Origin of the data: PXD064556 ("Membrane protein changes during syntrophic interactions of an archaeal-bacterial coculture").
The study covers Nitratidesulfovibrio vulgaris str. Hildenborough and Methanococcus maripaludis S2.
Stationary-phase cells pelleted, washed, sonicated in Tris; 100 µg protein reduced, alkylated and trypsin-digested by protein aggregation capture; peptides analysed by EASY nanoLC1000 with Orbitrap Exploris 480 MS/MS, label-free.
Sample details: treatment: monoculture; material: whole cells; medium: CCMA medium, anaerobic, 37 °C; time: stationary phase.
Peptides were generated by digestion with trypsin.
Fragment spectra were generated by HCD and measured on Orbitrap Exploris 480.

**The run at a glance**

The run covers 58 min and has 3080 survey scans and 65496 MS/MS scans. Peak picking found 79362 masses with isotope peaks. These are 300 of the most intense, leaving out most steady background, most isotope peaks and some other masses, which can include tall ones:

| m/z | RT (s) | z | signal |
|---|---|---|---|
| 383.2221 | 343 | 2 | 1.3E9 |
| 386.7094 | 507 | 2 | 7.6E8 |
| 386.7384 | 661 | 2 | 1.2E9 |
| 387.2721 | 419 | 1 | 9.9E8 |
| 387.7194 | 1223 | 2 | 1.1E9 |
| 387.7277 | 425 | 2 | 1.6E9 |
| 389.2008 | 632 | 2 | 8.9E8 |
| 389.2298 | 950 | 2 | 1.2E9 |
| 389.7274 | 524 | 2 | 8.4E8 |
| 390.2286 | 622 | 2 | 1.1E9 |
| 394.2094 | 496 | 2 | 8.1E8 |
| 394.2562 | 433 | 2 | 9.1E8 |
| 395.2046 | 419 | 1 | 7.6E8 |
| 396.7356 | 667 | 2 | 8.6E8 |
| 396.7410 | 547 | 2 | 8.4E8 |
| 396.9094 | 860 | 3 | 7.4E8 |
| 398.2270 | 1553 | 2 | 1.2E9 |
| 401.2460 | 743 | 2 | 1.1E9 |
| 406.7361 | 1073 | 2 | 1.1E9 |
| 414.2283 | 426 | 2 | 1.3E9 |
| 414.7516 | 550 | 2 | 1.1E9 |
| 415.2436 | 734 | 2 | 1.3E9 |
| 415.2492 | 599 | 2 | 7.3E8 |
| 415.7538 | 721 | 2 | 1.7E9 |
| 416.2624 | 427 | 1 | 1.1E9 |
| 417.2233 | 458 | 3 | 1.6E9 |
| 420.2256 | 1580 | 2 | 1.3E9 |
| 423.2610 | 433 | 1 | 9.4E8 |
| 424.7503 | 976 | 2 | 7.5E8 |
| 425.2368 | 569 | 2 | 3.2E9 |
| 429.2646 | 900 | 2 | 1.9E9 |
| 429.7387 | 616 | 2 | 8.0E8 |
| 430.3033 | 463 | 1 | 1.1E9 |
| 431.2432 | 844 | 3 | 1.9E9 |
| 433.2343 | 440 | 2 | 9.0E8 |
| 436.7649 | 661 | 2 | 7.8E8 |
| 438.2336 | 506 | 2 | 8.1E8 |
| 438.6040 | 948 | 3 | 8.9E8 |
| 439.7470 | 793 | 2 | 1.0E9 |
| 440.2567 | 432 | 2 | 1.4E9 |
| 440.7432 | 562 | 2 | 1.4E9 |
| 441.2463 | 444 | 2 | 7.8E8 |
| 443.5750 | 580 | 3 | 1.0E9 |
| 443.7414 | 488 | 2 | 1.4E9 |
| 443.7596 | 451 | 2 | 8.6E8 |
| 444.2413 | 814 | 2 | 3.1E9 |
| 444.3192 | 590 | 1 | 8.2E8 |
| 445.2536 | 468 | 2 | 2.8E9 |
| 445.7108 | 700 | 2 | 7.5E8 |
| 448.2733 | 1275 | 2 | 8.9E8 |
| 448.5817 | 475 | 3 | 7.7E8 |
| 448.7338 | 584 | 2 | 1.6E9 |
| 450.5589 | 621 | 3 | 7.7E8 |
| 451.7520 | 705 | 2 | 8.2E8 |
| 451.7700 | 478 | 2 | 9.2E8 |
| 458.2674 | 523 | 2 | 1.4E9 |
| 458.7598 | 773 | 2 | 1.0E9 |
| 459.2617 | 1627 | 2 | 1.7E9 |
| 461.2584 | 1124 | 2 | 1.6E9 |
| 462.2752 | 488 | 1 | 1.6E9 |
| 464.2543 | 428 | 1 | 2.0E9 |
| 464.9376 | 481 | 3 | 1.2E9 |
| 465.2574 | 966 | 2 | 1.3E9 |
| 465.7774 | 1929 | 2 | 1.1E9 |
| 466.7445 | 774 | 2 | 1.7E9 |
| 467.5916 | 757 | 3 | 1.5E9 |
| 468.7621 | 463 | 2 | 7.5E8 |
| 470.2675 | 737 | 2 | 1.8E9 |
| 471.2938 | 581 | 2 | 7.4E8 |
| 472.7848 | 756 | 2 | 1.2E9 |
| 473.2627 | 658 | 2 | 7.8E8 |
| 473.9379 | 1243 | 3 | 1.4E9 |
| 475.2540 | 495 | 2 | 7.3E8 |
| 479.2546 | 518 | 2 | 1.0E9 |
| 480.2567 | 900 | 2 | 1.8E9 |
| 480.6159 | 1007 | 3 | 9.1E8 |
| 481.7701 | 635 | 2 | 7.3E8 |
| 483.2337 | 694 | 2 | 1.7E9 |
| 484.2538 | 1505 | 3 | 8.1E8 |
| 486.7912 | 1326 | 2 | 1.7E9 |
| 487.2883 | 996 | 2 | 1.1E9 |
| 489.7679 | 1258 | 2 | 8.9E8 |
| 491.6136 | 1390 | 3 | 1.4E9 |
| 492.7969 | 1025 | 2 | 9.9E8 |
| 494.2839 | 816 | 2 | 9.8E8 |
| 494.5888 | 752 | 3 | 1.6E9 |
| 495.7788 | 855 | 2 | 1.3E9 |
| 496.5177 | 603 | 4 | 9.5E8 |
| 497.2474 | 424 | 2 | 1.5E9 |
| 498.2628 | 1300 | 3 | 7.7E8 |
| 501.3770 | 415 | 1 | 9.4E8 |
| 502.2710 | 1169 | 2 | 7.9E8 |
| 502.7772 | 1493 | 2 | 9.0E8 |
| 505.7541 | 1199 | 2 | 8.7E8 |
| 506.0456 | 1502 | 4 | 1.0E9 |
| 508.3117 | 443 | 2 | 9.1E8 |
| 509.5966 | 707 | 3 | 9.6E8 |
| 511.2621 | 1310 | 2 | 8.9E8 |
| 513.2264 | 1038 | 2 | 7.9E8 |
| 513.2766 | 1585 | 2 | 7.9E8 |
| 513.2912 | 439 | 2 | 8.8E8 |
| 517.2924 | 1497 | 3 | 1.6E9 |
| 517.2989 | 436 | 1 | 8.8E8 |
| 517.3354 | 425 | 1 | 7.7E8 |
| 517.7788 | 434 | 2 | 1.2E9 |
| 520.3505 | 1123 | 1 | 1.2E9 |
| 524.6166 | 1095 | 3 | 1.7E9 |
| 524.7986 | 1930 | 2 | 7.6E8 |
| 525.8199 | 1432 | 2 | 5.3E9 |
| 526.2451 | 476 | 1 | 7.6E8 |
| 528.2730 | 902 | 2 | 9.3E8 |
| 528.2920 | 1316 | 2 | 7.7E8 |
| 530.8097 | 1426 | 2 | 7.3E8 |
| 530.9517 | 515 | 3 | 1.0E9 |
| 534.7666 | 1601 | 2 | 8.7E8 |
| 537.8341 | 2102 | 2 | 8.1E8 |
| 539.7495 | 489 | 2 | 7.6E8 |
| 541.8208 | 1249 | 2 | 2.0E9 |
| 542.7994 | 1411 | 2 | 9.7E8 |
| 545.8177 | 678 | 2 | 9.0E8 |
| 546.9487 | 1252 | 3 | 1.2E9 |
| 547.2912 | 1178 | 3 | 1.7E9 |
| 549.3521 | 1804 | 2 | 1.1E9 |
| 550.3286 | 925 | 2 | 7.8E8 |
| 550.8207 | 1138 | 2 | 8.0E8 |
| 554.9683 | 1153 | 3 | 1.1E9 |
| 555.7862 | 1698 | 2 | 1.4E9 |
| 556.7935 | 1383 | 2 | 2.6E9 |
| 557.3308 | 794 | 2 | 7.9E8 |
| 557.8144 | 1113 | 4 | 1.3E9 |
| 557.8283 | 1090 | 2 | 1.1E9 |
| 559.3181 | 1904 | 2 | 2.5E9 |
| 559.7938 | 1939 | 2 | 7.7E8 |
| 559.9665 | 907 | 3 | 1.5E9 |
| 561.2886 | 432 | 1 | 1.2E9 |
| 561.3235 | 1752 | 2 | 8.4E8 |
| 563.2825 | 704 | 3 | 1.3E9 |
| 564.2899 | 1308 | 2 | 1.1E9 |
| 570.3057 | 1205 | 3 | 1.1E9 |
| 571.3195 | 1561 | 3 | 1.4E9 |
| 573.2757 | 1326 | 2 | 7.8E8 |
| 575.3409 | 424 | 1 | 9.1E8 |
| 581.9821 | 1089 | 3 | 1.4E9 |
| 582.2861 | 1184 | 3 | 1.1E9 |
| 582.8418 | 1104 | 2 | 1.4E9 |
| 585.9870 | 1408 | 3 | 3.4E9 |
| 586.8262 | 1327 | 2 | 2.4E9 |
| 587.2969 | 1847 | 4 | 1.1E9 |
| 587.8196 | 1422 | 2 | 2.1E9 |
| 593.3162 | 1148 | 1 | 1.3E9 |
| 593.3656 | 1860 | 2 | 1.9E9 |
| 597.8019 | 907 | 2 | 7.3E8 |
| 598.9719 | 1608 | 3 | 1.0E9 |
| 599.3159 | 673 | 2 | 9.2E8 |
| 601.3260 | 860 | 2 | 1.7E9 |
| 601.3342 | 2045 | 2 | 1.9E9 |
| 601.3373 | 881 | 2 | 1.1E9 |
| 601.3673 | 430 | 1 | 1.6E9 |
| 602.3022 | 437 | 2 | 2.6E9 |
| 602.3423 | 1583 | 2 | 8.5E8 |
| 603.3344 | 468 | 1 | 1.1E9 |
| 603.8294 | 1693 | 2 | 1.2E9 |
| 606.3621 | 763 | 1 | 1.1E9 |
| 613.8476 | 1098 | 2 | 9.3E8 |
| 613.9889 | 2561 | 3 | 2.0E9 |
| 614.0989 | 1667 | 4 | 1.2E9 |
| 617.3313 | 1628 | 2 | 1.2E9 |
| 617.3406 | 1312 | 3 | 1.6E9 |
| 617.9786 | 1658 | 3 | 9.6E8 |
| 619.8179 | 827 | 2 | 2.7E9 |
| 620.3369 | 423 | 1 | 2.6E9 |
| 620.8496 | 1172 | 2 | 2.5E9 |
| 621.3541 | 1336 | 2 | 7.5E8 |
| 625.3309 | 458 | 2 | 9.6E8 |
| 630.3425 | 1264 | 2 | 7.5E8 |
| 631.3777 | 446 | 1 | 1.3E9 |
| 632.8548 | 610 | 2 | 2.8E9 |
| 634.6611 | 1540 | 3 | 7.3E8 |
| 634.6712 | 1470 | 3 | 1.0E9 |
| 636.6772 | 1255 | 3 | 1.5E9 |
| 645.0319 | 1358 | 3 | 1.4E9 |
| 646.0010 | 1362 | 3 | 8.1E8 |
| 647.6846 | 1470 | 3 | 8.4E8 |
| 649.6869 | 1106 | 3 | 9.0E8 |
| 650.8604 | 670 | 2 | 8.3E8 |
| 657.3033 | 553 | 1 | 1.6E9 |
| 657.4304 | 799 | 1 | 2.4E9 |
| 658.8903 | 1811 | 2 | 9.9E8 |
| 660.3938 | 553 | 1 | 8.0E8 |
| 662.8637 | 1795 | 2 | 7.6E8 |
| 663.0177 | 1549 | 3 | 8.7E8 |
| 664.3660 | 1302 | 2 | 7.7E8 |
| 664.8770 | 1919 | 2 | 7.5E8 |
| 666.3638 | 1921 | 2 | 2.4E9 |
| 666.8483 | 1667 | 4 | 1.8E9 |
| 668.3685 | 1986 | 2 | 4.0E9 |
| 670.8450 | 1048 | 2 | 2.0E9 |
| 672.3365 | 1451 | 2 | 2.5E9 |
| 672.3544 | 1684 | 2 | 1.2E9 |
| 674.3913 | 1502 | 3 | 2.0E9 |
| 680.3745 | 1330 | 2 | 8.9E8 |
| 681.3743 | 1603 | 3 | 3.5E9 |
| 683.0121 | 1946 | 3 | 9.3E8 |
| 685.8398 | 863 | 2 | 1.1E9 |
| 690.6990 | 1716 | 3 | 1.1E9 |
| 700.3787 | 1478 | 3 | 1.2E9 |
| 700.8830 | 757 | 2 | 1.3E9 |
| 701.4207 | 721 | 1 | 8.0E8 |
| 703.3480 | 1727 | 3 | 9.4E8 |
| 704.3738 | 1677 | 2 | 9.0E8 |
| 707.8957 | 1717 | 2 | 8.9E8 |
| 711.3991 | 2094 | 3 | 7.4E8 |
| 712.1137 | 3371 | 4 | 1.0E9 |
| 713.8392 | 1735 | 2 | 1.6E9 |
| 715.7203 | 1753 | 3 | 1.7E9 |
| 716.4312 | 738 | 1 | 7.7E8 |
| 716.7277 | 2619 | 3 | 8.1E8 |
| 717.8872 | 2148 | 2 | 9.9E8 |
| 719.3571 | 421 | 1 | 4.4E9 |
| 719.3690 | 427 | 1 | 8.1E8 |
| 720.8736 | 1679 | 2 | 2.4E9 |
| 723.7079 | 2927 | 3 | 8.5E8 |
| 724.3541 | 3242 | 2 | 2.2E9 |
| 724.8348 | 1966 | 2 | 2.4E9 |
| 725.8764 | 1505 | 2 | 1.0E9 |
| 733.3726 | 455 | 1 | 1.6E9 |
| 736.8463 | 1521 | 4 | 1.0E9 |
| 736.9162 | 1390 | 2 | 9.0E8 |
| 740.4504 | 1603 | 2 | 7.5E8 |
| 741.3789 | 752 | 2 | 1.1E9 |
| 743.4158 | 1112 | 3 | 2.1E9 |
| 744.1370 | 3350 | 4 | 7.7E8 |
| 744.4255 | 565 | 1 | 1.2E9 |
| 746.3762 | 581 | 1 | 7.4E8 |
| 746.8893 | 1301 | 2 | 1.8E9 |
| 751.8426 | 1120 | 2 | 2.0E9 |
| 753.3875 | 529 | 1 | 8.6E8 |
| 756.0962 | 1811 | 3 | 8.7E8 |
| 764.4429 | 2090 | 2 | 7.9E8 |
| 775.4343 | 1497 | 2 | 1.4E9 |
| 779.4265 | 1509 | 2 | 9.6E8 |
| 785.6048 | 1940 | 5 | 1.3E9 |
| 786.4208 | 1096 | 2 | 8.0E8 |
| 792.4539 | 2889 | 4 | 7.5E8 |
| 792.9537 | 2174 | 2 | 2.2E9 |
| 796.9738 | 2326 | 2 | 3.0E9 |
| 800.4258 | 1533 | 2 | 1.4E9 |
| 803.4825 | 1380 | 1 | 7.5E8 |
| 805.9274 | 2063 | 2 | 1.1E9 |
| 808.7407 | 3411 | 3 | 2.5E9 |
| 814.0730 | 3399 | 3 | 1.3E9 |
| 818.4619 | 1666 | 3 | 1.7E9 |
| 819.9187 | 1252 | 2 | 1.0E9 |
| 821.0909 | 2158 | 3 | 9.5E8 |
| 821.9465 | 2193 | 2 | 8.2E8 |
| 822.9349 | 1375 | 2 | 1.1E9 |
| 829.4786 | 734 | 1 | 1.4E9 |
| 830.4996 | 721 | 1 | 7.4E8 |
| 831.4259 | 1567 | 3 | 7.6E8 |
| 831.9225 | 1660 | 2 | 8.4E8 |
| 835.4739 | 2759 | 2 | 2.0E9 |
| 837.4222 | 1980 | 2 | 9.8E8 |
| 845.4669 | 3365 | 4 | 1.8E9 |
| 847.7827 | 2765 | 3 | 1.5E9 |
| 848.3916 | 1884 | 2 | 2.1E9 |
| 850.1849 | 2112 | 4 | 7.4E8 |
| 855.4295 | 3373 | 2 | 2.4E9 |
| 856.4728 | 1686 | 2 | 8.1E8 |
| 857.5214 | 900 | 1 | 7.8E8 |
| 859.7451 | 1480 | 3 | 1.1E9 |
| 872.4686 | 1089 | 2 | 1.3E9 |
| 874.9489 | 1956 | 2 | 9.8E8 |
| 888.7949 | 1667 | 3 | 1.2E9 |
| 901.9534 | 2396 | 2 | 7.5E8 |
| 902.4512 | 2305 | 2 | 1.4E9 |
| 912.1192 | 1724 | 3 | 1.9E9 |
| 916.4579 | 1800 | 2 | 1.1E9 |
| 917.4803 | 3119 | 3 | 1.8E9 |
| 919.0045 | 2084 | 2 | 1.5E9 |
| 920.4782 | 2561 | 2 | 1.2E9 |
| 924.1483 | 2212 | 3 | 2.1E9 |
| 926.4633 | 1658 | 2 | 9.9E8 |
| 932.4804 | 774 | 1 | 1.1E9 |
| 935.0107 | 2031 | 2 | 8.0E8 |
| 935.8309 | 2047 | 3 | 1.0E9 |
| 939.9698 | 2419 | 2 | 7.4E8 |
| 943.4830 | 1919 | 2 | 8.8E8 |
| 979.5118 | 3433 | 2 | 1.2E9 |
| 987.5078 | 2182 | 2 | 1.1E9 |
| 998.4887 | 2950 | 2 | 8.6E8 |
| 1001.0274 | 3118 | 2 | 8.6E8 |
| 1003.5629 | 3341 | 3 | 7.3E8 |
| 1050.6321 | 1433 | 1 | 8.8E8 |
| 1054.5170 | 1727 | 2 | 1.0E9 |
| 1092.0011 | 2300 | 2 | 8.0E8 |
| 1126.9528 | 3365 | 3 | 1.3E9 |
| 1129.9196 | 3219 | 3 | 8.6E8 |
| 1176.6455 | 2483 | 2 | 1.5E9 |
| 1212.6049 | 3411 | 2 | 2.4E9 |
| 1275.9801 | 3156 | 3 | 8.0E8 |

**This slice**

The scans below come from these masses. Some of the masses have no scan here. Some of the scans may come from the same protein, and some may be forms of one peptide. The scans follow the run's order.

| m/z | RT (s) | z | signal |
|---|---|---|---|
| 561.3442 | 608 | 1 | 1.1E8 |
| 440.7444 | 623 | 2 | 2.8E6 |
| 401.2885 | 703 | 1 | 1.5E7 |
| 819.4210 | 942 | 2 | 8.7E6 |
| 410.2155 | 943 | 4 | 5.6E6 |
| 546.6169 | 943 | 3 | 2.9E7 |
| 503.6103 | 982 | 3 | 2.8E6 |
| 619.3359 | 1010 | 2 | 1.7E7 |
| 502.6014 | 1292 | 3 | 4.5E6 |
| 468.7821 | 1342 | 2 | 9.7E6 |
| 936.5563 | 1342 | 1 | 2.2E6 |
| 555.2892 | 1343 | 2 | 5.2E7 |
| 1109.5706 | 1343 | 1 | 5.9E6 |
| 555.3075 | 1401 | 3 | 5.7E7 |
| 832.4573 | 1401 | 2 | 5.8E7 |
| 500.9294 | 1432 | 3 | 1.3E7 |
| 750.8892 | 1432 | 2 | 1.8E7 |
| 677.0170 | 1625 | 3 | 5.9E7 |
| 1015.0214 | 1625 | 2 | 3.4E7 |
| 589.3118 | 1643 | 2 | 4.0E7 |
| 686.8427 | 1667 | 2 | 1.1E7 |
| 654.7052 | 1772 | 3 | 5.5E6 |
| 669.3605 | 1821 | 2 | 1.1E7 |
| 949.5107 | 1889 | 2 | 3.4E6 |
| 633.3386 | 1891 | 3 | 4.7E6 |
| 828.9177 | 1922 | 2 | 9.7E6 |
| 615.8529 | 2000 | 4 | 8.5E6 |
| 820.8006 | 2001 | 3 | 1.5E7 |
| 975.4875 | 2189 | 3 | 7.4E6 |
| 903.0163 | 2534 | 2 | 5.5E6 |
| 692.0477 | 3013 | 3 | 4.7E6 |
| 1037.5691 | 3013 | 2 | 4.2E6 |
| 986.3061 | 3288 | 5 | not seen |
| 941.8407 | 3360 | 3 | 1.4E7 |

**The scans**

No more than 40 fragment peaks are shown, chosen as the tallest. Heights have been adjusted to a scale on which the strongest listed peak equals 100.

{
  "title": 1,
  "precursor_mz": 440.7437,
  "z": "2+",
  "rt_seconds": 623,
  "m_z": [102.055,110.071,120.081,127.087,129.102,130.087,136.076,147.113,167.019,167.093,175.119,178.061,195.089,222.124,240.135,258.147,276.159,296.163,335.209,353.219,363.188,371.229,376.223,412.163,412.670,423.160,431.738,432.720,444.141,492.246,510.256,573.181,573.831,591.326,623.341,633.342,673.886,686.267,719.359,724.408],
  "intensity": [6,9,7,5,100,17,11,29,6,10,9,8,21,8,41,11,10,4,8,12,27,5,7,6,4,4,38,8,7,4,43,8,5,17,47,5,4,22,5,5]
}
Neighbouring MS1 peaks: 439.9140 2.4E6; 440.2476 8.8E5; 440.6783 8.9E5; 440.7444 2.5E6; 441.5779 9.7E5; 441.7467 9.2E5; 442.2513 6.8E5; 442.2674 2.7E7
Annotated peaks: 147.11 y1, 276.16 y2, 363.19 y3, 510.26 y4, 623.34 y5, 376.22 y6^2, 258.15 b2, 371.23 b3, 129.10 y1-H2O, 130.09 y1-NH3, 492.25 y4-H2O, 240.14 b2-H2O, 353.22 b3-H2O, 102.06 a1, 431.74 p-H2O^2, 120.08 imm. F
Candidate: EKIFSEK (very strong)
Protein: Pyruvate carboxylase subunit A (pycA, Q6M0D0)

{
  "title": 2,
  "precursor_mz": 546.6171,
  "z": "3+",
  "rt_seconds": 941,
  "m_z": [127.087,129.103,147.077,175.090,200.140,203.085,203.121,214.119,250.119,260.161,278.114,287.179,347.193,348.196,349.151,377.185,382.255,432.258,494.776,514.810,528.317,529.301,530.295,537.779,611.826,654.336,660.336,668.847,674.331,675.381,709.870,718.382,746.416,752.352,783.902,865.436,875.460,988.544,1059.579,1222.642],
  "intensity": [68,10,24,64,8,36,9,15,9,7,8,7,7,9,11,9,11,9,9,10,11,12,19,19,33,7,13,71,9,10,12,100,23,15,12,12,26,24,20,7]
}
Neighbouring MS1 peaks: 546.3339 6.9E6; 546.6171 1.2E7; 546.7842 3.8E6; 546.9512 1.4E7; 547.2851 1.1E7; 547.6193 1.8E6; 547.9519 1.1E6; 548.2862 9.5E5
Annotated peaks: 432.26 y3, 675.38 y5, 746.42 y6, 875.46 y7, 988.54 y8, 494.78 y8^2, 1059.58 y9, 530.30 y9^2, 1222.64 y10, 611.83 y10^2, 668.85 y11^2, 718.38 y12^2, 783.90 y13^2, 203.09 b2, 129.10 y1-H2O, 660.34 y11-NH3^2, 709.87 y12-NH3^2, 175.09 a2, 200.14 internal AK, 214.12 internal VN, 250.12 internal NY-CO, 278.11 internal NY, 349.15 internal NYA, 377.19 internal VNY
Candidate: AMVNYALEAKDREK (very strong)
Protein: Pyruvate carboxylase subunit A (pycA, Q6M0D0)

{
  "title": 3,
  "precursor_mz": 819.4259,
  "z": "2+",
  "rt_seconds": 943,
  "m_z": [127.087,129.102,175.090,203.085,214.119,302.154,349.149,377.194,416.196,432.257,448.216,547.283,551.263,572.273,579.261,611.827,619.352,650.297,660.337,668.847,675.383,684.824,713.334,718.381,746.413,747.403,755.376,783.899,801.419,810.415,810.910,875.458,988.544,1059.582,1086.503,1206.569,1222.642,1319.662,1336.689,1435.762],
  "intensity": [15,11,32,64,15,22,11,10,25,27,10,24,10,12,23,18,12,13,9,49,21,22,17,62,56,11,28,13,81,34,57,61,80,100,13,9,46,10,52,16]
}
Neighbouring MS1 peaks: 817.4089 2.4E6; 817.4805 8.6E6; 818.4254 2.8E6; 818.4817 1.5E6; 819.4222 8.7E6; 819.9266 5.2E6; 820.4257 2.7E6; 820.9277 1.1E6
Same neutral mass as scan 2, at another charge and at about the same time. The peaks in common include that scan's y7, y8, y9, y10, y10^2, y11^2, y12^2 and y13^2.
Annotated peaks: 432.26 y3, 547.28 y4, 675.38 y5, 746.41 y6, 875.46 y7, 988.54 y8, 1059.58 y9, 1222.64 y10, 611.83 y10^2, 1336.69 y11, 668.85 y11^2, 1435.76 y12, 718.38 y12^2, 783.90 y13^2, 203.09 b2, 302.15 b3, 416.20 b4, 579.26 b5, 650.30 b6, 129.10 y1-H2O, 1319.66 y11-NH3, 660.34 y11-NH3^2, 175.09 a2, 551.26 a5, 810.42 p-H2O^2, 810.91 p-NH3^2, 214.12 internal VN, 349.15 internal NYA
Candidate: AMVNYALEAKDREK (very strong)
Protein: Pyruvate carboxylase subunit A (pycA, Q6M0D0)

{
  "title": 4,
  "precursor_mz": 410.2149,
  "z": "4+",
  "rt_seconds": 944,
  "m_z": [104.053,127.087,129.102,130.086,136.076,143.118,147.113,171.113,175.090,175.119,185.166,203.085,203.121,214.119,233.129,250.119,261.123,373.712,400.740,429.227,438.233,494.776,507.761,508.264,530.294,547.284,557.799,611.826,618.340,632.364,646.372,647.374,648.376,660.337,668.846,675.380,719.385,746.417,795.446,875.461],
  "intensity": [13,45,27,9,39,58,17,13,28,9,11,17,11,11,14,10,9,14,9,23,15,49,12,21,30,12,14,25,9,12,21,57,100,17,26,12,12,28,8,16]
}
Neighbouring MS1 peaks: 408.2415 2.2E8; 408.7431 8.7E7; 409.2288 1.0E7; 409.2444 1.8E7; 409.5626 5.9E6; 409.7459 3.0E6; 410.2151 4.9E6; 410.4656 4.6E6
Same neutral mass as scan 2, at another charge and at about the same time. Shared peaks include scan 2's b2, y5, y6, y7, y8^2, y9^2, y10^2 and y11^2.
Annotated peaks: 147.11 y1, 547.28 y4, 675.38 y5, 746.42 y6, 373.71 y6^2, 875.46 y7, 438.23 y7^2, 494.78 y8^2, 530.29 y9^2, 611.83 y10^2, 668.85 y11^2, 203.09 b2, 129.10 y1-H2O, 130.09 y1-NH3, 429.23 y7-H2O^2, 660.34 y11-NH3^2, 175.09 a2, 214.12 internal VN, 104.05 imm. M, 136.08 imm. Y
Candidate: AMVNYALEAKDREK (very strong)
Protein: Pyruvate carboxylase subunit A (pycA, Q6M0D0)

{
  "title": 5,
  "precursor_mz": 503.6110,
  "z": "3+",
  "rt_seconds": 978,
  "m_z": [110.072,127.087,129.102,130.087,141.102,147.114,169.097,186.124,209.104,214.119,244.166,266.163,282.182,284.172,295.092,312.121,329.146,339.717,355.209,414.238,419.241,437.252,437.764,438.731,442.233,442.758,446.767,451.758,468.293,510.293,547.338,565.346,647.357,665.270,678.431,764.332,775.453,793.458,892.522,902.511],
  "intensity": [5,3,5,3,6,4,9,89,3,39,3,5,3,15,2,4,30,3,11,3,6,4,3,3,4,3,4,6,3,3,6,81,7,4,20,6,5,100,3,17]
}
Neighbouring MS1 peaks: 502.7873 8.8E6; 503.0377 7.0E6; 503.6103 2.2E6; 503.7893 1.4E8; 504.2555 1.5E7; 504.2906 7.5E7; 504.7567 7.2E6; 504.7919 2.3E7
Annotated peaks: no ion series assigned
Candidate: no reliable match
Seems to contain ions of: NVDIPIAHK (2+), giving 147.11 y1, 214.12 b2, 284.17 y2, 329.15 b3, 355.21 y3, 468.29 y4, 565.35 y5, 678.43 y6, 793.46 y7, 892.52 y8

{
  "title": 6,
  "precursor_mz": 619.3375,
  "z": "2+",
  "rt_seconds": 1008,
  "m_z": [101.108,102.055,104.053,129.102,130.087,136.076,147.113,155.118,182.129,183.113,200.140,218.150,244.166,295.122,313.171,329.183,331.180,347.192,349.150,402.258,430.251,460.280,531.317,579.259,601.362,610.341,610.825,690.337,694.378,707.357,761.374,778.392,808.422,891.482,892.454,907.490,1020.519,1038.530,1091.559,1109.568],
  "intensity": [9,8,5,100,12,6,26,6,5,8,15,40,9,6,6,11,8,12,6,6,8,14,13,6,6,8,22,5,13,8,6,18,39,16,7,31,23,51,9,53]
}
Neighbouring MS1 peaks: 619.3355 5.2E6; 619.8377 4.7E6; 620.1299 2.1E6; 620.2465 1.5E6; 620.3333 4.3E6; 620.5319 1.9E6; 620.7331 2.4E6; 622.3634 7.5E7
Annotated peaks: 147.11 y1, 218.15 y2, 347.19 y3, 460.28 y4, 531.32 y5, 694.38 y6, 808.42 y7, 907.49 y8, 1038.53 y9, 1109.57 y10, 200.14 b2, 331.18 b3, 430.25 b4, 707.36 b6, 778.39 b7, 891.48 b8, 1020.52 b9, 1091.56 b10, 129.10 y1-H2O, 130.09 y1-NH3, 329.18 y3-H2O, 182.13 b2-H2O, 183.11 b2-NH3, 313.17 b3-H2O, 101.11 a1, 610.83 p-NH3^2, 349.15 internal NYA, 102.06 imm. E, 104.05 imm. M, 136.08 imm. Y
Candidate: KAMVNYALEAK (very strong)
Protein: Pyruvate carboxylase subunit A (pycA, Q6M0D0)

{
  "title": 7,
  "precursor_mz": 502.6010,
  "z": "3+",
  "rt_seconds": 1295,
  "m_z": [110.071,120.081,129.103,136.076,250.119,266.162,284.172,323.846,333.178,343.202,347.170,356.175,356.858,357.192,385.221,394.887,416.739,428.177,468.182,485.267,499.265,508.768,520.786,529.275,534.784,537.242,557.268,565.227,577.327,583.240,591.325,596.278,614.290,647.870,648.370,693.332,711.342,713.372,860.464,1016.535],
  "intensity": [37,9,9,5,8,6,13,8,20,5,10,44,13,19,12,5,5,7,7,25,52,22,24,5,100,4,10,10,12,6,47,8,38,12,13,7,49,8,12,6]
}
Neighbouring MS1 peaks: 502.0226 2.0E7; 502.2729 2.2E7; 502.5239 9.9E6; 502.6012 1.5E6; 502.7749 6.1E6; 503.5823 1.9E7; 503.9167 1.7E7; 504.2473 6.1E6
Annotated peaks: no ion series assigned
Candidate: none found
Seems to contain ions of: RKEDAIFHALLPGGSEHK (4+), giving 284.17 y2, 529.28 b4, 557.27 y5, 614.29 y6, 711.34 y7, 860.46 b7

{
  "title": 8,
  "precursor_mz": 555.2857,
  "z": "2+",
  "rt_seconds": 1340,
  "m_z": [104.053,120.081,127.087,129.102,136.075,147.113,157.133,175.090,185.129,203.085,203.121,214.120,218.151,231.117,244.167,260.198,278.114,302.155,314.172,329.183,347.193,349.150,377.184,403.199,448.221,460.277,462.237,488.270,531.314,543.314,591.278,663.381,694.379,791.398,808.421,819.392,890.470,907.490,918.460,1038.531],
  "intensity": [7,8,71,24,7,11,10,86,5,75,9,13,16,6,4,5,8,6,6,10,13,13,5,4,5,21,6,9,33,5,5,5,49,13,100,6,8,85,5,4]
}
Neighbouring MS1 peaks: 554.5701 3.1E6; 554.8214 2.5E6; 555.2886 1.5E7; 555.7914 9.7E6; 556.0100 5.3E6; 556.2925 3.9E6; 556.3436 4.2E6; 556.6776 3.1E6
Relative to scan 6, this peptide measures about 128.10 Da lighter. The peaks in common include that scan's y2, y3, y4, y5, y6, y7, y8 and y9. Moved by the same mass: that scan's b4 to 302.16 (b3 here).
Annotated peaks: 147.11 y1, 218.15 y2, 347.19 y3, 460.28 y4, 531.31 y5, 694.38 y6, 808.42 y7, 907.49 y8, 1038.53 y9, 203.09 b2, 302.16 b3, 129.10 y1-H2O, 329.18 y3-H2O, 791.40 y7-NH3, 890.47 y8-NH3, 175.09 a2, 157.13 internal AL-CO, 185.13 internal AL, 203.12 internal MV-CO, 214.12 internal VN, 231.12 internal MV, 278.11 internal NY, 314.17 internal ALE, 349.15 internal NYA, 377.18 internal VNY, 448.22 internal VNYA, 462.24 internal NYAL, 104.05 imm. M, 136.08 imm. Y
Candidate: AMVNYALEAK (very strong)
Protein: Pyruvate carboxylase subunit A (pycA, Q6M0D0)

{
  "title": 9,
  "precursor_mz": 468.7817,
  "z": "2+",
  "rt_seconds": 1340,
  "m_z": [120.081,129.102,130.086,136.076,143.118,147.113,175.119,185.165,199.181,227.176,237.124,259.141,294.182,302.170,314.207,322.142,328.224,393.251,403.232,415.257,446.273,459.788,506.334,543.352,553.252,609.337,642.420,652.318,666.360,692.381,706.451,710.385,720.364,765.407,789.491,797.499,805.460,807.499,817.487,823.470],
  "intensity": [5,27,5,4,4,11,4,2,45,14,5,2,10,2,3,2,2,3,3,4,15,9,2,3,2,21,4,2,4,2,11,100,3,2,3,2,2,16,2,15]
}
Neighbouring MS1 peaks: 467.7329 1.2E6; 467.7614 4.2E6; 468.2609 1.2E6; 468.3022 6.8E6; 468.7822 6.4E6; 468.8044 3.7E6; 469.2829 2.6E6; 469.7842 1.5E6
Annotated peaks: 175.12 y1, 446.27 y4, 609.34 y5, 710.39 y6, 823.47 y7, 227.18 b2, 328.22 b3, 259.14 y2-NH3, 692.38 y6-H2O, 805.46 y7-H2O, 403.23 y7-H2O^2, 199.18 a2, 322.14 internal TYG, 136.08 imm. Y
Candidate: IITYGLTR (very strong)
Protein: Pyruvate carboxylase subunit A (pycA, Q6M0D0)
Likely interfering peptide: KTSLLVFK (2+), giving 147.11 y1, 294.18 y2, 393.25 y3, 506.33 y4, 543.35 b5, 642.42 b6, 706.45 y6, 789.49 b7, 807.50 y7

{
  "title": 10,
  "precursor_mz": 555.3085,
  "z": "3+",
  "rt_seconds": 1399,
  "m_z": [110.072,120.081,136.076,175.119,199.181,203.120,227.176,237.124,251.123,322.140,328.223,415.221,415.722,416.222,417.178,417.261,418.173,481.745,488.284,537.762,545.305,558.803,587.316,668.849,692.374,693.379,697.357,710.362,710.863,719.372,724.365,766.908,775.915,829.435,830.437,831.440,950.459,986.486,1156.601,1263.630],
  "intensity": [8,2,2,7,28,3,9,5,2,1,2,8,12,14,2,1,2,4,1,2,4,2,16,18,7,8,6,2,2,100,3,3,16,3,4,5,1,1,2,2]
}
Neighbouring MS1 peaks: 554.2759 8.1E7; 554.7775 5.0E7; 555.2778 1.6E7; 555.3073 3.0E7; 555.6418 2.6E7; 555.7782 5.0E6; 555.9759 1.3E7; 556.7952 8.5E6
Relative to scan 9, the neutral mass is about 727.35 Da heavier. The peaks in common include that scan's b2, b3 and y1.
Annotated peaks: 175.12 y1, 488.28 y4, 558.80 y9^2, 587.32 y10^2, 668.85 y11^2, 719.37 y12^2, 775.92 y13^2, 227.18 b2, 328.22 b3, 986.49 y8-NH3, 1156.60 y10-NH3, 710.36 y12-H2O^2, 710.86 y12-NH3^2, 766.91 y13-H2O^2, 199.18 a2, 322.14 internal TYG, 136.08 imm. Y
Candidate: IITYGLTREEAIER (very strong)
Protein: Pyruvate carboxylase subunit A (pycA, Q6M0D0)

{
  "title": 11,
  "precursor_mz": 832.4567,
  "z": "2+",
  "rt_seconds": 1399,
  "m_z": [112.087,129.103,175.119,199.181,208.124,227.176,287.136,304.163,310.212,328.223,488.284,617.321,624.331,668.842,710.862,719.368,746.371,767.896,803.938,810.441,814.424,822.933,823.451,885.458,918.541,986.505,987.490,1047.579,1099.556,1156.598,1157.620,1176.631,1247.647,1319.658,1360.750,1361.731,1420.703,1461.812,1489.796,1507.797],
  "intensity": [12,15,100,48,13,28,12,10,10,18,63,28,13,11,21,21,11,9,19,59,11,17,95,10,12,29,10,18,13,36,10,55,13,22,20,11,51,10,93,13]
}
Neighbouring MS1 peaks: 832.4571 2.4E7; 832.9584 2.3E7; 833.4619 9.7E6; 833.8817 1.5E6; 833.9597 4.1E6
The same neutral mass as scan 10, in a different charge state and at about the same time. Shared peaks include that scan's b2, b3, y1, y4, y11^2 and y12^2.
Annotated peaks: 175.12 y1, 304.16 y2, 488.28 y4, 617.32 y5, 746.37 y6, 668.84 y11^2, 719.37 y12^2, 227.18 b2, 328.22 b3, 918.54 b8, 1047.58 b9, 1176.63 b10, 1247.65 b11, 624.33 b11^2, 1360.75 b12, 1489.80 b13, 287.14 y2-NH3, 885.46 y7-NH3, 986.51 y8-NH3, 1099.56 y9-NH3, 1156.60 y10-NH3, 1319.66 y11-NH3, 1420.70 y12-NH3, 710.86 y12-NH3^2, 310.21 b3-H2O, 199.18 a2, 823.45 p-H2O^2, 112.09 imm. R-NH3
Candidate: IITYGLTREEAIER (very strong)
Protein: Pyruvate carboxylase subunit A (pycA, Q6M0D0)

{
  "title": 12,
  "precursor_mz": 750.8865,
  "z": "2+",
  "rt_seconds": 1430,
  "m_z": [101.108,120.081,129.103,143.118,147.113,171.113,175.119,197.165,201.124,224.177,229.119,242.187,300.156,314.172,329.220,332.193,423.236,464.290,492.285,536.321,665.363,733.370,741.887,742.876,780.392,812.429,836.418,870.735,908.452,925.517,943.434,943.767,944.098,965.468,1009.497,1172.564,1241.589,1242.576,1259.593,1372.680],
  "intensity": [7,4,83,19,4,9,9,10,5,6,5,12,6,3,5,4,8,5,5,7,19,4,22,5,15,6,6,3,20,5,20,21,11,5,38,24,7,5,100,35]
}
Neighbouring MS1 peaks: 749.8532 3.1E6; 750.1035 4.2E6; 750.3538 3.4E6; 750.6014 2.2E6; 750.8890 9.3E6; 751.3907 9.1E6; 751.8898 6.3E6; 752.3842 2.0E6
Annotated peaks: 175.12 y1, 423.24 y3, 536.32 y4, 665.36 y5, 780.39 y6, 908.45 y7, 1009.50 y8, 1172.56 y9, 1259.59 y10, 1372.68 y11, 242.19 b2, 329.22 b3, 492.29 b4, 836.42 b7, 965.47 b8, 1241.59 y10-H2O, 1242.58 y10-NH3, 224.18 b2-H2O, 101.11 a1, 464.29 a4, 741.89 p-H2O^2, 201.12 internal LS, 120.08 imm. F
Candidate: KLSYTQDEITFR (strong)
Protein: Pyruvate carboxylase subunit A (pycA, Q6M0D0)

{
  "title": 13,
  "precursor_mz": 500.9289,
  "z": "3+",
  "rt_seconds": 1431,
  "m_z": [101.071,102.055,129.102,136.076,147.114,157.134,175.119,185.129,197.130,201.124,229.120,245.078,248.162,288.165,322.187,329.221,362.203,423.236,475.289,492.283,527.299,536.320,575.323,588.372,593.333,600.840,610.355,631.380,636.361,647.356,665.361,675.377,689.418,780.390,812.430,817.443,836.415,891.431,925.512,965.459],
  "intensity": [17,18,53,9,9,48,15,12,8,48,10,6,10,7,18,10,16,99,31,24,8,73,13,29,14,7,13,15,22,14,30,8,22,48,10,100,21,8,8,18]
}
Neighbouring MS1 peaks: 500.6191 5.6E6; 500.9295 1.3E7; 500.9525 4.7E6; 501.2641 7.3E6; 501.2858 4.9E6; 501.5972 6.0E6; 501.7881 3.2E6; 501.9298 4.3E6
Same neutral mass as scan 12, at another charge and at about the same time. The peaks in common include that scan's b4, b7, b8, y1, y3, y4, y5 and y6.
Annotated peaks: 175.12 y1, 322.19 y2, 423.24 y3, 536.32 y4, 665.36 y5, 780.39 y6, 329.22 b3, 492.28 b4, 593.33 b5, 836.42 b7, 965.46 b8, 647.36 y5-H2O, 891.43 y7-NH3, 575.32 b5-H2O, 288.17 b5-H2O^2, 201.12 internal LS, 245.08 internal DE, 101.07 imm. Q, 102.06 imm. E, 136.08 imm. Y
Candidate: KLSYTQDEITFR (very strong)
Protein: Pyruvate carboxylase subunit A (pycA, Q6M0D0)

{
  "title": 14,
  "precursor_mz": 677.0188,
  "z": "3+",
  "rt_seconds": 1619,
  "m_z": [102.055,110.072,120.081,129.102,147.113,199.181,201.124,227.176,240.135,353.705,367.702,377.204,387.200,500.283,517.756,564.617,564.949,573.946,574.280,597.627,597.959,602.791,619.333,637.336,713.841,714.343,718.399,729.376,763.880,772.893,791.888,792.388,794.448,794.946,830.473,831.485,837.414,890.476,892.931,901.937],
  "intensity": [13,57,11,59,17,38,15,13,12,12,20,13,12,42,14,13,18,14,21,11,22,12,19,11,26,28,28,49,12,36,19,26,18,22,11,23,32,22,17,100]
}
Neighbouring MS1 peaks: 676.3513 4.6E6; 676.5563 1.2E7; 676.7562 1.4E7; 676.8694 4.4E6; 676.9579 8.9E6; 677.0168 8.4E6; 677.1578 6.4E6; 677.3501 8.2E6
Annotated peaks: 637.34 y10^2, 729.38 y12^2, 772.89 y13^2, 837.41 y14^2, 901.94 y15^2, 227.18 b2, 763.88 y13-H2O^2, 892.93 y15-H2O^2, 199.18 a2, 102.06 imm. E
Candidate: LIEESPSPIMTEELRER (strong)
Protein: Pyruvate carboxylase subunit A (pycA, Q6M0D0)
Likely interfering peptide: RTEIPHANDTSFGVGHAPLSTTEKIVLETEK (5+), giving 147.11 y1, 377.20 y3, 387.20 b3, 500.28 b4, 619.33 y5, 718.40 y6, 831.49 y7

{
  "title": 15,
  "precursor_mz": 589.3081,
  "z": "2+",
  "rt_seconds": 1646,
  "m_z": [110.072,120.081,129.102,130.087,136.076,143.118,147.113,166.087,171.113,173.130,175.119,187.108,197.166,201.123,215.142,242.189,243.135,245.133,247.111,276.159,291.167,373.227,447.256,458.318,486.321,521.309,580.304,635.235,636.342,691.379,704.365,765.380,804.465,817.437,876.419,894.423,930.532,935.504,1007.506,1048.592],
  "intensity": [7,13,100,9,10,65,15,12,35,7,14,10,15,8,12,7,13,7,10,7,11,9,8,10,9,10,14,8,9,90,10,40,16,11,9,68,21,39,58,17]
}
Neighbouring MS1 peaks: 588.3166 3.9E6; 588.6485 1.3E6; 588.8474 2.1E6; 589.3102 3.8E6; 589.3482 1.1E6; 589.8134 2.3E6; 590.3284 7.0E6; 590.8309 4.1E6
Annotated peaks: 147.11 y1, 521.31 y4, 636.34 y5, 765.38 y6, 894.42 y7, 1007.51 y8, 171.11 b2, 129.10 y1-H2O, 130.09 y1-NH3, 242.19 y2-H2O, 876.42 y7-H2O, 143.12 a2, 580.30 p-H2O^2, 215.14 internal IE-CO, 243.14 internal IE, 120.08 imm. F
Candidate: AVIEEDNFLK (weak) / AVIEEDNFIK (weak)
Protein: Pyruvate carboxylase subunit A (pycA, Q6M0D0)

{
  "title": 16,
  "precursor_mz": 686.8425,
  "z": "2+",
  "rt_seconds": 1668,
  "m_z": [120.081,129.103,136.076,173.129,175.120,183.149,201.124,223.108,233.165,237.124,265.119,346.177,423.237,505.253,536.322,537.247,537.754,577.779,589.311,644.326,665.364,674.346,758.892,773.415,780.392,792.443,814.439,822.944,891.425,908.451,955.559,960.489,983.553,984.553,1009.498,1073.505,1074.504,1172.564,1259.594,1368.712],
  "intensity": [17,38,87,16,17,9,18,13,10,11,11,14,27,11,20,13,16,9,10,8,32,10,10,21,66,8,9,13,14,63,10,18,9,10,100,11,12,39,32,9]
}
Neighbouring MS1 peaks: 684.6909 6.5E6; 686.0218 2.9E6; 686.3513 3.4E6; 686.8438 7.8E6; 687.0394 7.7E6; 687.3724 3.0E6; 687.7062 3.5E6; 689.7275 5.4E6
Compared with scan 12, the neutral mass is about 128.09 Da lighter. Recurring here: that scan's y3, y4, y5, y6, y7, y8, y9 and y10.
Annotated peaks: 175.12 y1, 423.24 y3, 536.32 y4, 665.36 y5, 780.39 y6, 908.45 y7, 1009.50 y8, 505.25 y8^2, 1172.56 y9, 1259.59 y10, 201.12 b2, 891.43 y7-NH3, 577.78 y9-H2O^2, 346.18 b3-H2O, 173.13 a2, 237.12 internal YT-CO, 265.12 internal YT, 120.08 imm. F, 136.08 imm. Y
Candidate: LSYTQDEITFR (very strong)
Protein: Pyruvate carboxylase subunit A (pycA, Q6M0D0)
Likely interfering peptide: RVMWTVPLPGQM[Oxidation]GFHQR (3+), giving 644.33 y5, 674.35 b5, 773.42 b6, 983.55 b8, 1073.51 y9

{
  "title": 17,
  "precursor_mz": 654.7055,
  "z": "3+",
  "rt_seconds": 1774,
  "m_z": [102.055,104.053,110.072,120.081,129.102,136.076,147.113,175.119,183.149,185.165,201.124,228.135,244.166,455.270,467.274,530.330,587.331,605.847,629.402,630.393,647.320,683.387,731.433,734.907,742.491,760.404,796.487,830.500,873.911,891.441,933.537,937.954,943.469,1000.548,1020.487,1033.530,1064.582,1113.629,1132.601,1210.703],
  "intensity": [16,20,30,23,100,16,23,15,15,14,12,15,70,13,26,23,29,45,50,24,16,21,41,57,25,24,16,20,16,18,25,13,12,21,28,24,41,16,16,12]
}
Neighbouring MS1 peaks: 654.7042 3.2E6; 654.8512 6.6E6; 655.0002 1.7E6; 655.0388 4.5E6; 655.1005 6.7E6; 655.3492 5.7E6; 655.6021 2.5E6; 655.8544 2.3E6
Annotated peaks: 147.11 y1, 731.43 y7, 830.50 y8, 228.14 b2, 1033.53 b9, 1132.60 b10, 129.10 y1-H2O, 102.06 imm. E, 110.07 imm. H
Candidate: VQVEHPITEVVTGVDIVK (strong)
Protein: Pyruvate carboxylase subunit A (pycA, Q6M0D0)
Likely interfering peptide: DRFEVLMEKPEGEGEKIVILER (4+), giving 175.12 y1, 530.33 y4, 629.40 y5, 647.32 b5, 760.40 b6, 891.44 b7, 1020.49 b8

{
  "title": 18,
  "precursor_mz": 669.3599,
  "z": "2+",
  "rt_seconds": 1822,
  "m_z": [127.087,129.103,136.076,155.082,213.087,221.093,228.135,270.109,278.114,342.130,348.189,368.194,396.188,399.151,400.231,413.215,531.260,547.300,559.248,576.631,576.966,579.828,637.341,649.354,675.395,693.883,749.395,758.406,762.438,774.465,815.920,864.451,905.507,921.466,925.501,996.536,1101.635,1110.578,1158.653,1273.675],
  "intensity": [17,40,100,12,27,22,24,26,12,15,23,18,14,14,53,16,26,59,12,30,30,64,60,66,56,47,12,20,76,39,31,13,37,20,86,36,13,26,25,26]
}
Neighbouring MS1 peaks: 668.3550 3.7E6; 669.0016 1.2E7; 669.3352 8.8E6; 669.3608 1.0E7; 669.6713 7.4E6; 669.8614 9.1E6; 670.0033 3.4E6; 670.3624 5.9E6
Annotated peaks: 348.19 y3, 649.35 y6, 762.44 y7, 925.50 y8, 996.54 y9, 1110.58 y10, 228.14 b3, 413.22 b5, 129.10 y1-H2O, 396.19 b5-NH3, 559.25 b6-NH3, 136.08 imm. Y
Candidate: GGLNAYITSLSNK (very strong)
Protein: Pyruvate carboxylase subunit A (pycA, Q6M0D0)

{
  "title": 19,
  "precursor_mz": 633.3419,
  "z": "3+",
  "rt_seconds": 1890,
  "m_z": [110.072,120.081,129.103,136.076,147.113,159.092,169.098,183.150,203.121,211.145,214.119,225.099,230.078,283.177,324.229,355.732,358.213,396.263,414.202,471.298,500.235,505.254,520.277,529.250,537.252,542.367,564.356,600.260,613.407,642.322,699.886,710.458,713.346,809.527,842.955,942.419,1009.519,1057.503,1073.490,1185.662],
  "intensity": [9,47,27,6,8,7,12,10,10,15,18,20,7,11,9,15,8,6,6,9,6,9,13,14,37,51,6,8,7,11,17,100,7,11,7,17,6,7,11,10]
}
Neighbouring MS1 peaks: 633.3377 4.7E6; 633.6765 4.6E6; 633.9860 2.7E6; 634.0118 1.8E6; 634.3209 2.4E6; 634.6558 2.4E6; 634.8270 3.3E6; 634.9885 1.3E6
Annotated peaks: 147.11 y1, 542.37 y5, 613.41 y6, 710.46 y7, 355.73 y7^2, 809.53 y8, 1185.66 y11, 842.96 y16^2, 214.12 b2, 414.20 b4, 600.26 b6, 713.35 b7, 942.42 b9, 129.10 y1-H2O, 169.10 internal PA, 230.08 internal ND, 283.18 internal PGK, 396.26 internal PGKI, 564.36 internal PAPGKI, 120.08 imm. F
Candidate: VNAEDAINDFVPAPGKIK (very strong)
Protein: Pyruvate carboxylase subunit A (pycA, Q6M0D0)

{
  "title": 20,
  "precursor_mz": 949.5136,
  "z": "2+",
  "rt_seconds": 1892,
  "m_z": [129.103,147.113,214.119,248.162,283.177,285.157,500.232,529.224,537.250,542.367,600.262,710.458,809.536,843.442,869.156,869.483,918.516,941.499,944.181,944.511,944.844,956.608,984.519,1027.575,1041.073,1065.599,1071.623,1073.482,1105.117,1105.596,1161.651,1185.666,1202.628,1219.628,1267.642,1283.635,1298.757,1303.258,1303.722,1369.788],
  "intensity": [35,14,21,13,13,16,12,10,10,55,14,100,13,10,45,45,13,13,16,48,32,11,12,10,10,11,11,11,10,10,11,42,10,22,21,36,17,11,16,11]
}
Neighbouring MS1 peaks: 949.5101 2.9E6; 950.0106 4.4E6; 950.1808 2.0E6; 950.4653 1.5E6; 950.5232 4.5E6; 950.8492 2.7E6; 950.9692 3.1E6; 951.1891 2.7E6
The same neutral mass as scan 19, at another charge and at about the same time. Shared peaks include that scan's b2, b6, y1, y5, y7 and y11.
Annotated peaks: 147.11 y1, 542.37 y5, 710.46 y7, 1071.62 y10, 1185.67 y11, 1298.76 y12, 1369.79 y13, 214.12 b2, 285.16 b3, 529.22 b5, 600.26 b6, 129.10 y1-H2O, 283.18 internal PGK
Candidate: VNAEDAINDFVPAPGKIK (very strong)
Protein: Pyruvate carboxylase subunit A (pycA, Q6M0D0)

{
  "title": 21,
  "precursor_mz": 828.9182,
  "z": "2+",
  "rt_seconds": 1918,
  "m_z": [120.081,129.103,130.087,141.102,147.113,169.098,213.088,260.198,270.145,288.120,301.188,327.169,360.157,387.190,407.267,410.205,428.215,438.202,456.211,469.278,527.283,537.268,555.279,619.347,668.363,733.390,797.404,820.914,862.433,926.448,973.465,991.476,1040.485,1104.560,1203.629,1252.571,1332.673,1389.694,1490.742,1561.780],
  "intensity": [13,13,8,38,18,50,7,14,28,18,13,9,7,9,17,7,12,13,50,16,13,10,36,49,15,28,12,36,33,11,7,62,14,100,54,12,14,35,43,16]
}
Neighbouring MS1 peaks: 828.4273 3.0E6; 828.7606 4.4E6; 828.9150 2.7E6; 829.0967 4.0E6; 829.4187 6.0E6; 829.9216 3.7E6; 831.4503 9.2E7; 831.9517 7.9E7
Compared with scan 19, the neutral mass is about 241.18 Da lighter. Shared peaks include scan 19's y1. Shifted by that mass: scan 19's y5 to 301.19 (y3 here), y7 to 469.28 (y5 here).
Annotated peaks: 147.11 y1, 301.19 y3, 469.28 y5, 129.10 y1-H2O, 130.09 y1-NH3, 120.08 imm. F
Candidate: VNAEDAINDFVPAPGK (weak)
Protein: Pyruvate carboxylase subunit A (pycA, Q6M0D0), if the peptide is right

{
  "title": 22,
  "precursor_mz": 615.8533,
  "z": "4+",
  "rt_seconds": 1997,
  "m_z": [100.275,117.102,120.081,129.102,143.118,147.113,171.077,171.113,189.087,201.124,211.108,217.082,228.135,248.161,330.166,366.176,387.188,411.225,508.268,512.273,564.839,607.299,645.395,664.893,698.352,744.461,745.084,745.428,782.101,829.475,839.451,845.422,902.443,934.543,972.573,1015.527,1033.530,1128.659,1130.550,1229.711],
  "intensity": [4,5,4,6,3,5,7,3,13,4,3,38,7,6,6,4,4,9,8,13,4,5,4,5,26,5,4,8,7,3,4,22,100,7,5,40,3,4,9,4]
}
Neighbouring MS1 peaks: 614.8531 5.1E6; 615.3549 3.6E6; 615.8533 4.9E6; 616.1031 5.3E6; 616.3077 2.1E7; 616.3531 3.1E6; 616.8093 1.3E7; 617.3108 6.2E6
Compared with scan 17, this peptide measures about 498.29 Da heavier. Recurring here: that scan's b2, b9 and y1. Moved by the same mass: that scan's y7 to 1229.71 (y11 here).
Annotated peaks: 147.11 y1, 645.40 y5, 744.46 y6, 972.57 y8, 1128.66 y10, 564.84 y10^2, 1229.71 y11, 664.89 y12^2, 829.48 y15^2, 934.54 y17^2, 745.08 y20^3, 228.14 b2, 1033.53 b9, 129.10 y1-H2O, 211.11 b2-NH3, 1015.53 b9-H2O, 508.27 b9-H2O^2, 366.18 internal VEH
Candidate: VQVEHPITEVVTGVDIVKEQIK (very strong)
Protein: Pyruvate carboxylase subunit A (pycA, Q6M0D0)
Likely interfering peptide: TDIGFWTYTK (2+), giving 217.08 b2, 248.16 y2, 330.17 b3, 387.19 b4, 411.23 y3, 512.27 y4, 698.35 y5, 845.42 y6, 902.44 y7, 1130.55 y9

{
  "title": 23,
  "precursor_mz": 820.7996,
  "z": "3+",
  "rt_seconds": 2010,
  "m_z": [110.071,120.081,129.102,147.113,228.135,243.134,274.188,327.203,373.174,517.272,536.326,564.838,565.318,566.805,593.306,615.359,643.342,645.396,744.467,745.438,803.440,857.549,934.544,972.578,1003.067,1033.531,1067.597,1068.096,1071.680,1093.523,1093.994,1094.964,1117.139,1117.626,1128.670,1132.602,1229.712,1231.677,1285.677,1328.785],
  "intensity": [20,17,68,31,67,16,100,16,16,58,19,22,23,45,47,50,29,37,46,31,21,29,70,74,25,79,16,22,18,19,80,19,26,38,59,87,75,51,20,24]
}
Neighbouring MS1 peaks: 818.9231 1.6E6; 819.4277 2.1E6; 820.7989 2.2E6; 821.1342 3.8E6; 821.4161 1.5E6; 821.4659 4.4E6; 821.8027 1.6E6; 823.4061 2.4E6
The same neutral mass as scan 22, at another charge and at about the same time. The peaks in common include that scan's y1, y5, y6, y8, y10, y10^2, y11 and y17^2.
Annotated peaks: 147.11 y1, 645.40 y5, 744.47 y6, 857.55 y7, 972.58 y8, 536.33 y9^2, 1128.67 y10, 564.84 y10^2, 1229.71 y11, 615.36 y11^2, 1328.79 y12, 934.54 y17^2, 1003.07 y18^2, 1067.60 y19^2, 1117.14 y20^2, 228.14 b2, 327.20 b3, 593.31 b5, 803.44 b7, 1033.53 b9, 517.27 b9^2, 1132.60 b10, 566.81 b10^2, 1231.68 b11, 129.10 y1-H2O, 373.17 internal TGVD, 110.07 imm. H, 1068.10 y19^2 isotope
Candidate: VQVEHPITEVVTGVDIVKEQIK (very strong)
Protein: Pyruvate carboxylase subunit A (pycA, Q6M0D0)

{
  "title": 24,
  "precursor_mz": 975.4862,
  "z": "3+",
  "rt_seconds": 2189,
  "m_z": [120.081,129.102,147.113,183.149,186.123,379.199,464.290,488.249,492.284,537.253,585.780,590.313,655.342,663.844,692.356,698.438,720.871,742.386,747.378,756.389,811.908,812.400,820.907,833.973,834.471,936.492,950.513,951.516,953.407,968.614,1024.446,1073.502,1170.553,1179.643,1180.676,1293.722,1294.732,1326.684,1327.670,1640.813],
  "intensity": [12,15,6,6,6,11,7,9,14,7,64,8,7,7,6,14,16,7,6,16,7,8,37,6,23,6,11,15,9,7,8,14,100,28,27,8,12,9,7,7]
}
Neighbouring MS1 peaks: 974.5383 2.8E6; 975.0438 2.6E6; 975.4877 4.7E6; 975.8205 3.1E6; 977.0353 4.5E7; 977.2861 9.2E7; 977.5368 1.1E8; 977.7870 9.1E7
Annotated peaks: 147.11 y1, 1073.50 y9, 537.25 y9^2, 1170.55 y10, 585.78 y10^2, 936.49 b10, 590.31 b13^2, 1326.68 b14, 663.84 b14^2, 692.36 b15^2, 720.87 b16^2, 756.39 b17^2, 1640.81 b18, 820.91 b18^2, 129.10 y1-H2O, 747.38 b17-H2O^2, 811.91 b18-H2O^2, 812.40 b18-NH3^2, 120.08 imm. F
Candidate: SPGGPGVRLDSGVFGGAEIPPYYDSMVAK selected as M+1 (strong)
Protein: Pyruvate carboxylase subunit A (pycA, Q6M0D0)

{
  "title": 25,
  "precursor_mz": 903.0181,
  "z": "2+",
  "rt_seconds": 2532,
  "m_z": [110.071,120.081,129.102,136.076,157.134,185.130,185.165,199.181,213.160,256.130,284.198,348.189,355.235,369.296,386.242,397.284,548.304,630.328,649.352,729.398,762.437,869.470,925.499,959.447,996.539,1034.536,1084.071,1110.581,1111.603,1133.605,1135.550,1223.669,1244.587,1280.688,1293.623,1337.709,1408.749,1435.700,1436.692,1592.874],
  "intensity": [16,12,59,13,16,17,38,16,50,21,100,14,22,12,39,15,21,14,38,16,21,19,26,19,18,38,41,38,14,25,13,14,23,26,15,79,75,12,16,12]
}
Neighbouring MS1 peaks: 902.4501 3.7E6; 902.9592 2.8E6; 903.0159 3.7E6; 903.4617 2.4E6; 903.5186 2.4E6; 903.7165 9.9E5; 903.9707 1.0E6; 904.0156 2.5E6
Relative to scan 18, the neutral mass is about 467.32 Da heavier. Shared peaks include that scan's y3, y6, y7, y8, y9 and y10.
Annotated peaks: 348.19 y3, 548.30 y5, 649.35 y6, 762.44 y7, 925.50 y8, 996.54 y9, 1110.58 y10, 1223.67 y11, 1280.69 y12, 1337.71 y13, 1408.75 y14, 1592.87 y16, 213.16 b2, 284.20 b3, 397.28 b4, 129.10 y1-H2O, 185.17 a2, 157.13 internal IA-CO, 185.13 internal IA, 136.08 imm. Y
Candidate: VIAIAGGLNAYITSLSNK (very strong)
Protein: Pyruvate carboxylase subunit A (pycA, Q6M0D0)

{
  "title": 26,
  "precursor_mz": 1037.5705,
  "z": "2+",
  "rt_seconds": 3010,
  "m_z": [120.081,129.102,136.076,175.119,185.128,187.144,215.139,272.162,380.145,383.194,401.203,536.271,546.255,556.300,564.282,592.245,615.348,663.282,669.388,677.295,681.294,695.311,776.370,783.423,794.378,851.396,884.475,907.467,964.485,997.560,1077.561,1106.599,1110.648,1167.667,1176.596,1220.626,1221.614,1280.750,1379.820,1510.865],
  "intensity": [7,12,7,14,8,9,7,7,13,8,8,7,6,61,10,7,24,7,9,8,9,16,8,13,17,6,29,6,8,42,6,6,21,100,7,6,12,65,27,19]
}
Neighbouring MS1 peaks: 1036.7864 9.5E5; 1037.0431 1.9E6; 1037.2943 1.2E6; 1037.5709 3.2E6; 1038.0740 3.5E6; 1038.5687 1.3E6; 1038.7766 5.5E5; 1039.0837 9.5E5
Annotated peaks: 175.12 y1, 556.30 y4, 669.39 y5, 783.42 y6, 884.48 y7, 997.56 y8, 1110.65 y9, 1167.67 y10, 1280.75 y11, 1379.82 y12, 1510.87 y13, 185.13 b2, 272.16 b3, 401.20 b4, 695.31 b6, 794.38 b7, 907.47 b8, 964.49 b9, 1077.56 b10, 383.19 b4-H2O, 546.26 b5-H2O, 677.30 b6-H2O, 776.37 b7-H2O, 187.14 internal IT-CO, 215.14 internal IT, 380.15 internal SEY, 120.08 imm. F, 136.08 imm. Y
Candidate: ALSEYMVLGIITNIPFHR (very strong)
Protein: Pyruvate carboxylase subunit A (pycA, Q6M0D0)

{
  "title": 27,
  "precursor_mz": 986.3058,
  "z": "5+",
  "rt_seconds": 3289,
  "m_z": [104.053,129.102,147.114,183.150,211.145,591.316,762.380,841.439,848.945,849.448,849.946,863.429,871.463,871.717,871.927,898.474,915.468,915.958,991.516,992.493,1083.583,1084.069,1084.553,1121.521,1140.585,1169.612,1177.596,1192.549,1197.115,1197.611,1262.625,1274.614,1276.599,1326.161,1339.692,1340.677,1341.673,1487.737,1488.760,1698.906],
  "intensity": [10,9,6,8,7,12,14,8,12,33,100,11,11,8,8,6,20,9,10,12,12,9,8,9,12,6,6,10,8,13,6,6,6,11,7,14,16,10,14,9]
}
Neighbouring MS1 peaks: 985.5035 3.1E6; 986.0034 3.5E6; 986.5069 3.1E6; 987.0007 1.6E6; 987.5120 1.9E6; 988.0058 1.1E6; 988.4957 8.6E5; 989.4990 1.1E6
Annotated peaks: no ion series assigned
Candidate: no reliable match

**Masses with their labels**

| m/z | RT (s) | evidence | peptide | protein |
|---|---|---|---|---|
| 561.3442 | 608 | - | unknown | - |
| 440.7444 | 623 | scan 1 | EKIFSEK | pycA |
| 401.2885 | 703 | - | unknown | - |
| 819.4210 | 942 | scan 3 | AMVNYALEAKDREK | pycA |
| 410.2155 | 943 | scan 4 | AMVNYALEAKDREK | pycA |
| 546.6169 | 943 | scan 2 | AMVNYALEAKDREK | pycA |
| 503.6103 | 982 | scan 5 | unknown | - |
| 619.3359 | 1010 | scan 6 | KAMVNYALEAK | pycA |
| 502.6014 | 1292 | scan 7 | unknown | - |
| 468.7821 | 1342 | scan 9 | IITYGLTR | pycA |
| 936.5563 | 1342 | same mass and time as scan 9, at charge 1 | IITYGLTR | pycA |
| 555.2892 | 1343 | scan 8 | AMVNYALEAK | pycA |
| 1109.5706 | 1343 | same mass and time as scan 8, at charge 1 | AMVNYALEAK | pycA |
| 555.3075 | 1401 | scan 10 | IITYGLTREEAIER | pycA |
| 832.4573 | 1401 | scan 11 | IITYGLTREEAIER | pycA |
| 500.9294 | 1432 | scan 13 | KLSYTQDEITFR | pycA |
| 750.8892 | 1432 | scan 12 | KLSYTQDEITFR | pycA |
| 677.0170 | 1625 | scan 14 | LIEESPSPIMTEELRER | pycA |
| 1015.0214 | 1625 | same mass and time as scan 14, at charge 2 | LIEESPSPIMTEELRER | pycA |
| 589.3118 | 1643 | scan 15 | AVIEEDNFLK (I or L uncertain) | pycA |
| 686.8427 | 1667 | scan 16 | LSYTQDEITFR | pycA |
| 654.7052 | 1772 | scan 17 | VQVEHPITEVVTGVDIVK | pycA |
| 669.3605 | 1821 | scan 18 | GGLNAYITSLSNK | pycA |
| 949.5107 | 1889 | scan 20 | VNAEDAINDFVPAPGKIK | pycA |
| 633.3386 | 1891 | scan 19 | VNAEDAINDFVPAPGKIK | pycA |
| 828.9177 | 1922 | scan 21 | VNAEDAINDFVPAPGK (uncertain) | pycA, if the peptide is right |
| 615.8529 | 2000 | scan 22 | VQVEHPITEVVTGVDIVKEQIK | pycA |
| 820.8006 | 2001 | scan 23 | VQVEHPITEVVTGVDIVKEQIK | pycA |
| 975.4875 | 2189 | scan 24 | SPGGPGVRLDSGVFGGAEIPPYYDSMVAK selected as M+1 | pycA |
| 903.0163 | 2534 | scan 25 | VIAIAGGLNAYITSLSNK | pycA |
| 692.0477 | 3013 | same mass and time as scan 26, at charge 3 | ALSEYMVLGIITNIPFHR | pycA |
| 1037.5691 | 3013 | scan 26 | ALSEYMVLGIITNIPFHR | pycA |
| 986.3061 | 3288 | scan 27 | unknown | - |
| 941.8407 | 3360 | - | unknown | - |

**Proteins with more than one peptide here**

- Scans 1, 2, 3, 4, 6, 8, 9, 10, 11, 12, 13, 14, 15, 16, 17, 18, 19, 20, 22, 23, 24, 25 and 26: 17 peptides of Pyruvate carboxylase subunit A (pycA, Q6M0D0). These scans cover residues 238-254, 292-313, 319-330, 338-355, 359-401, 405-432, 449-468 and 476-493 of its 501 residues. Scan 21 may belong here too.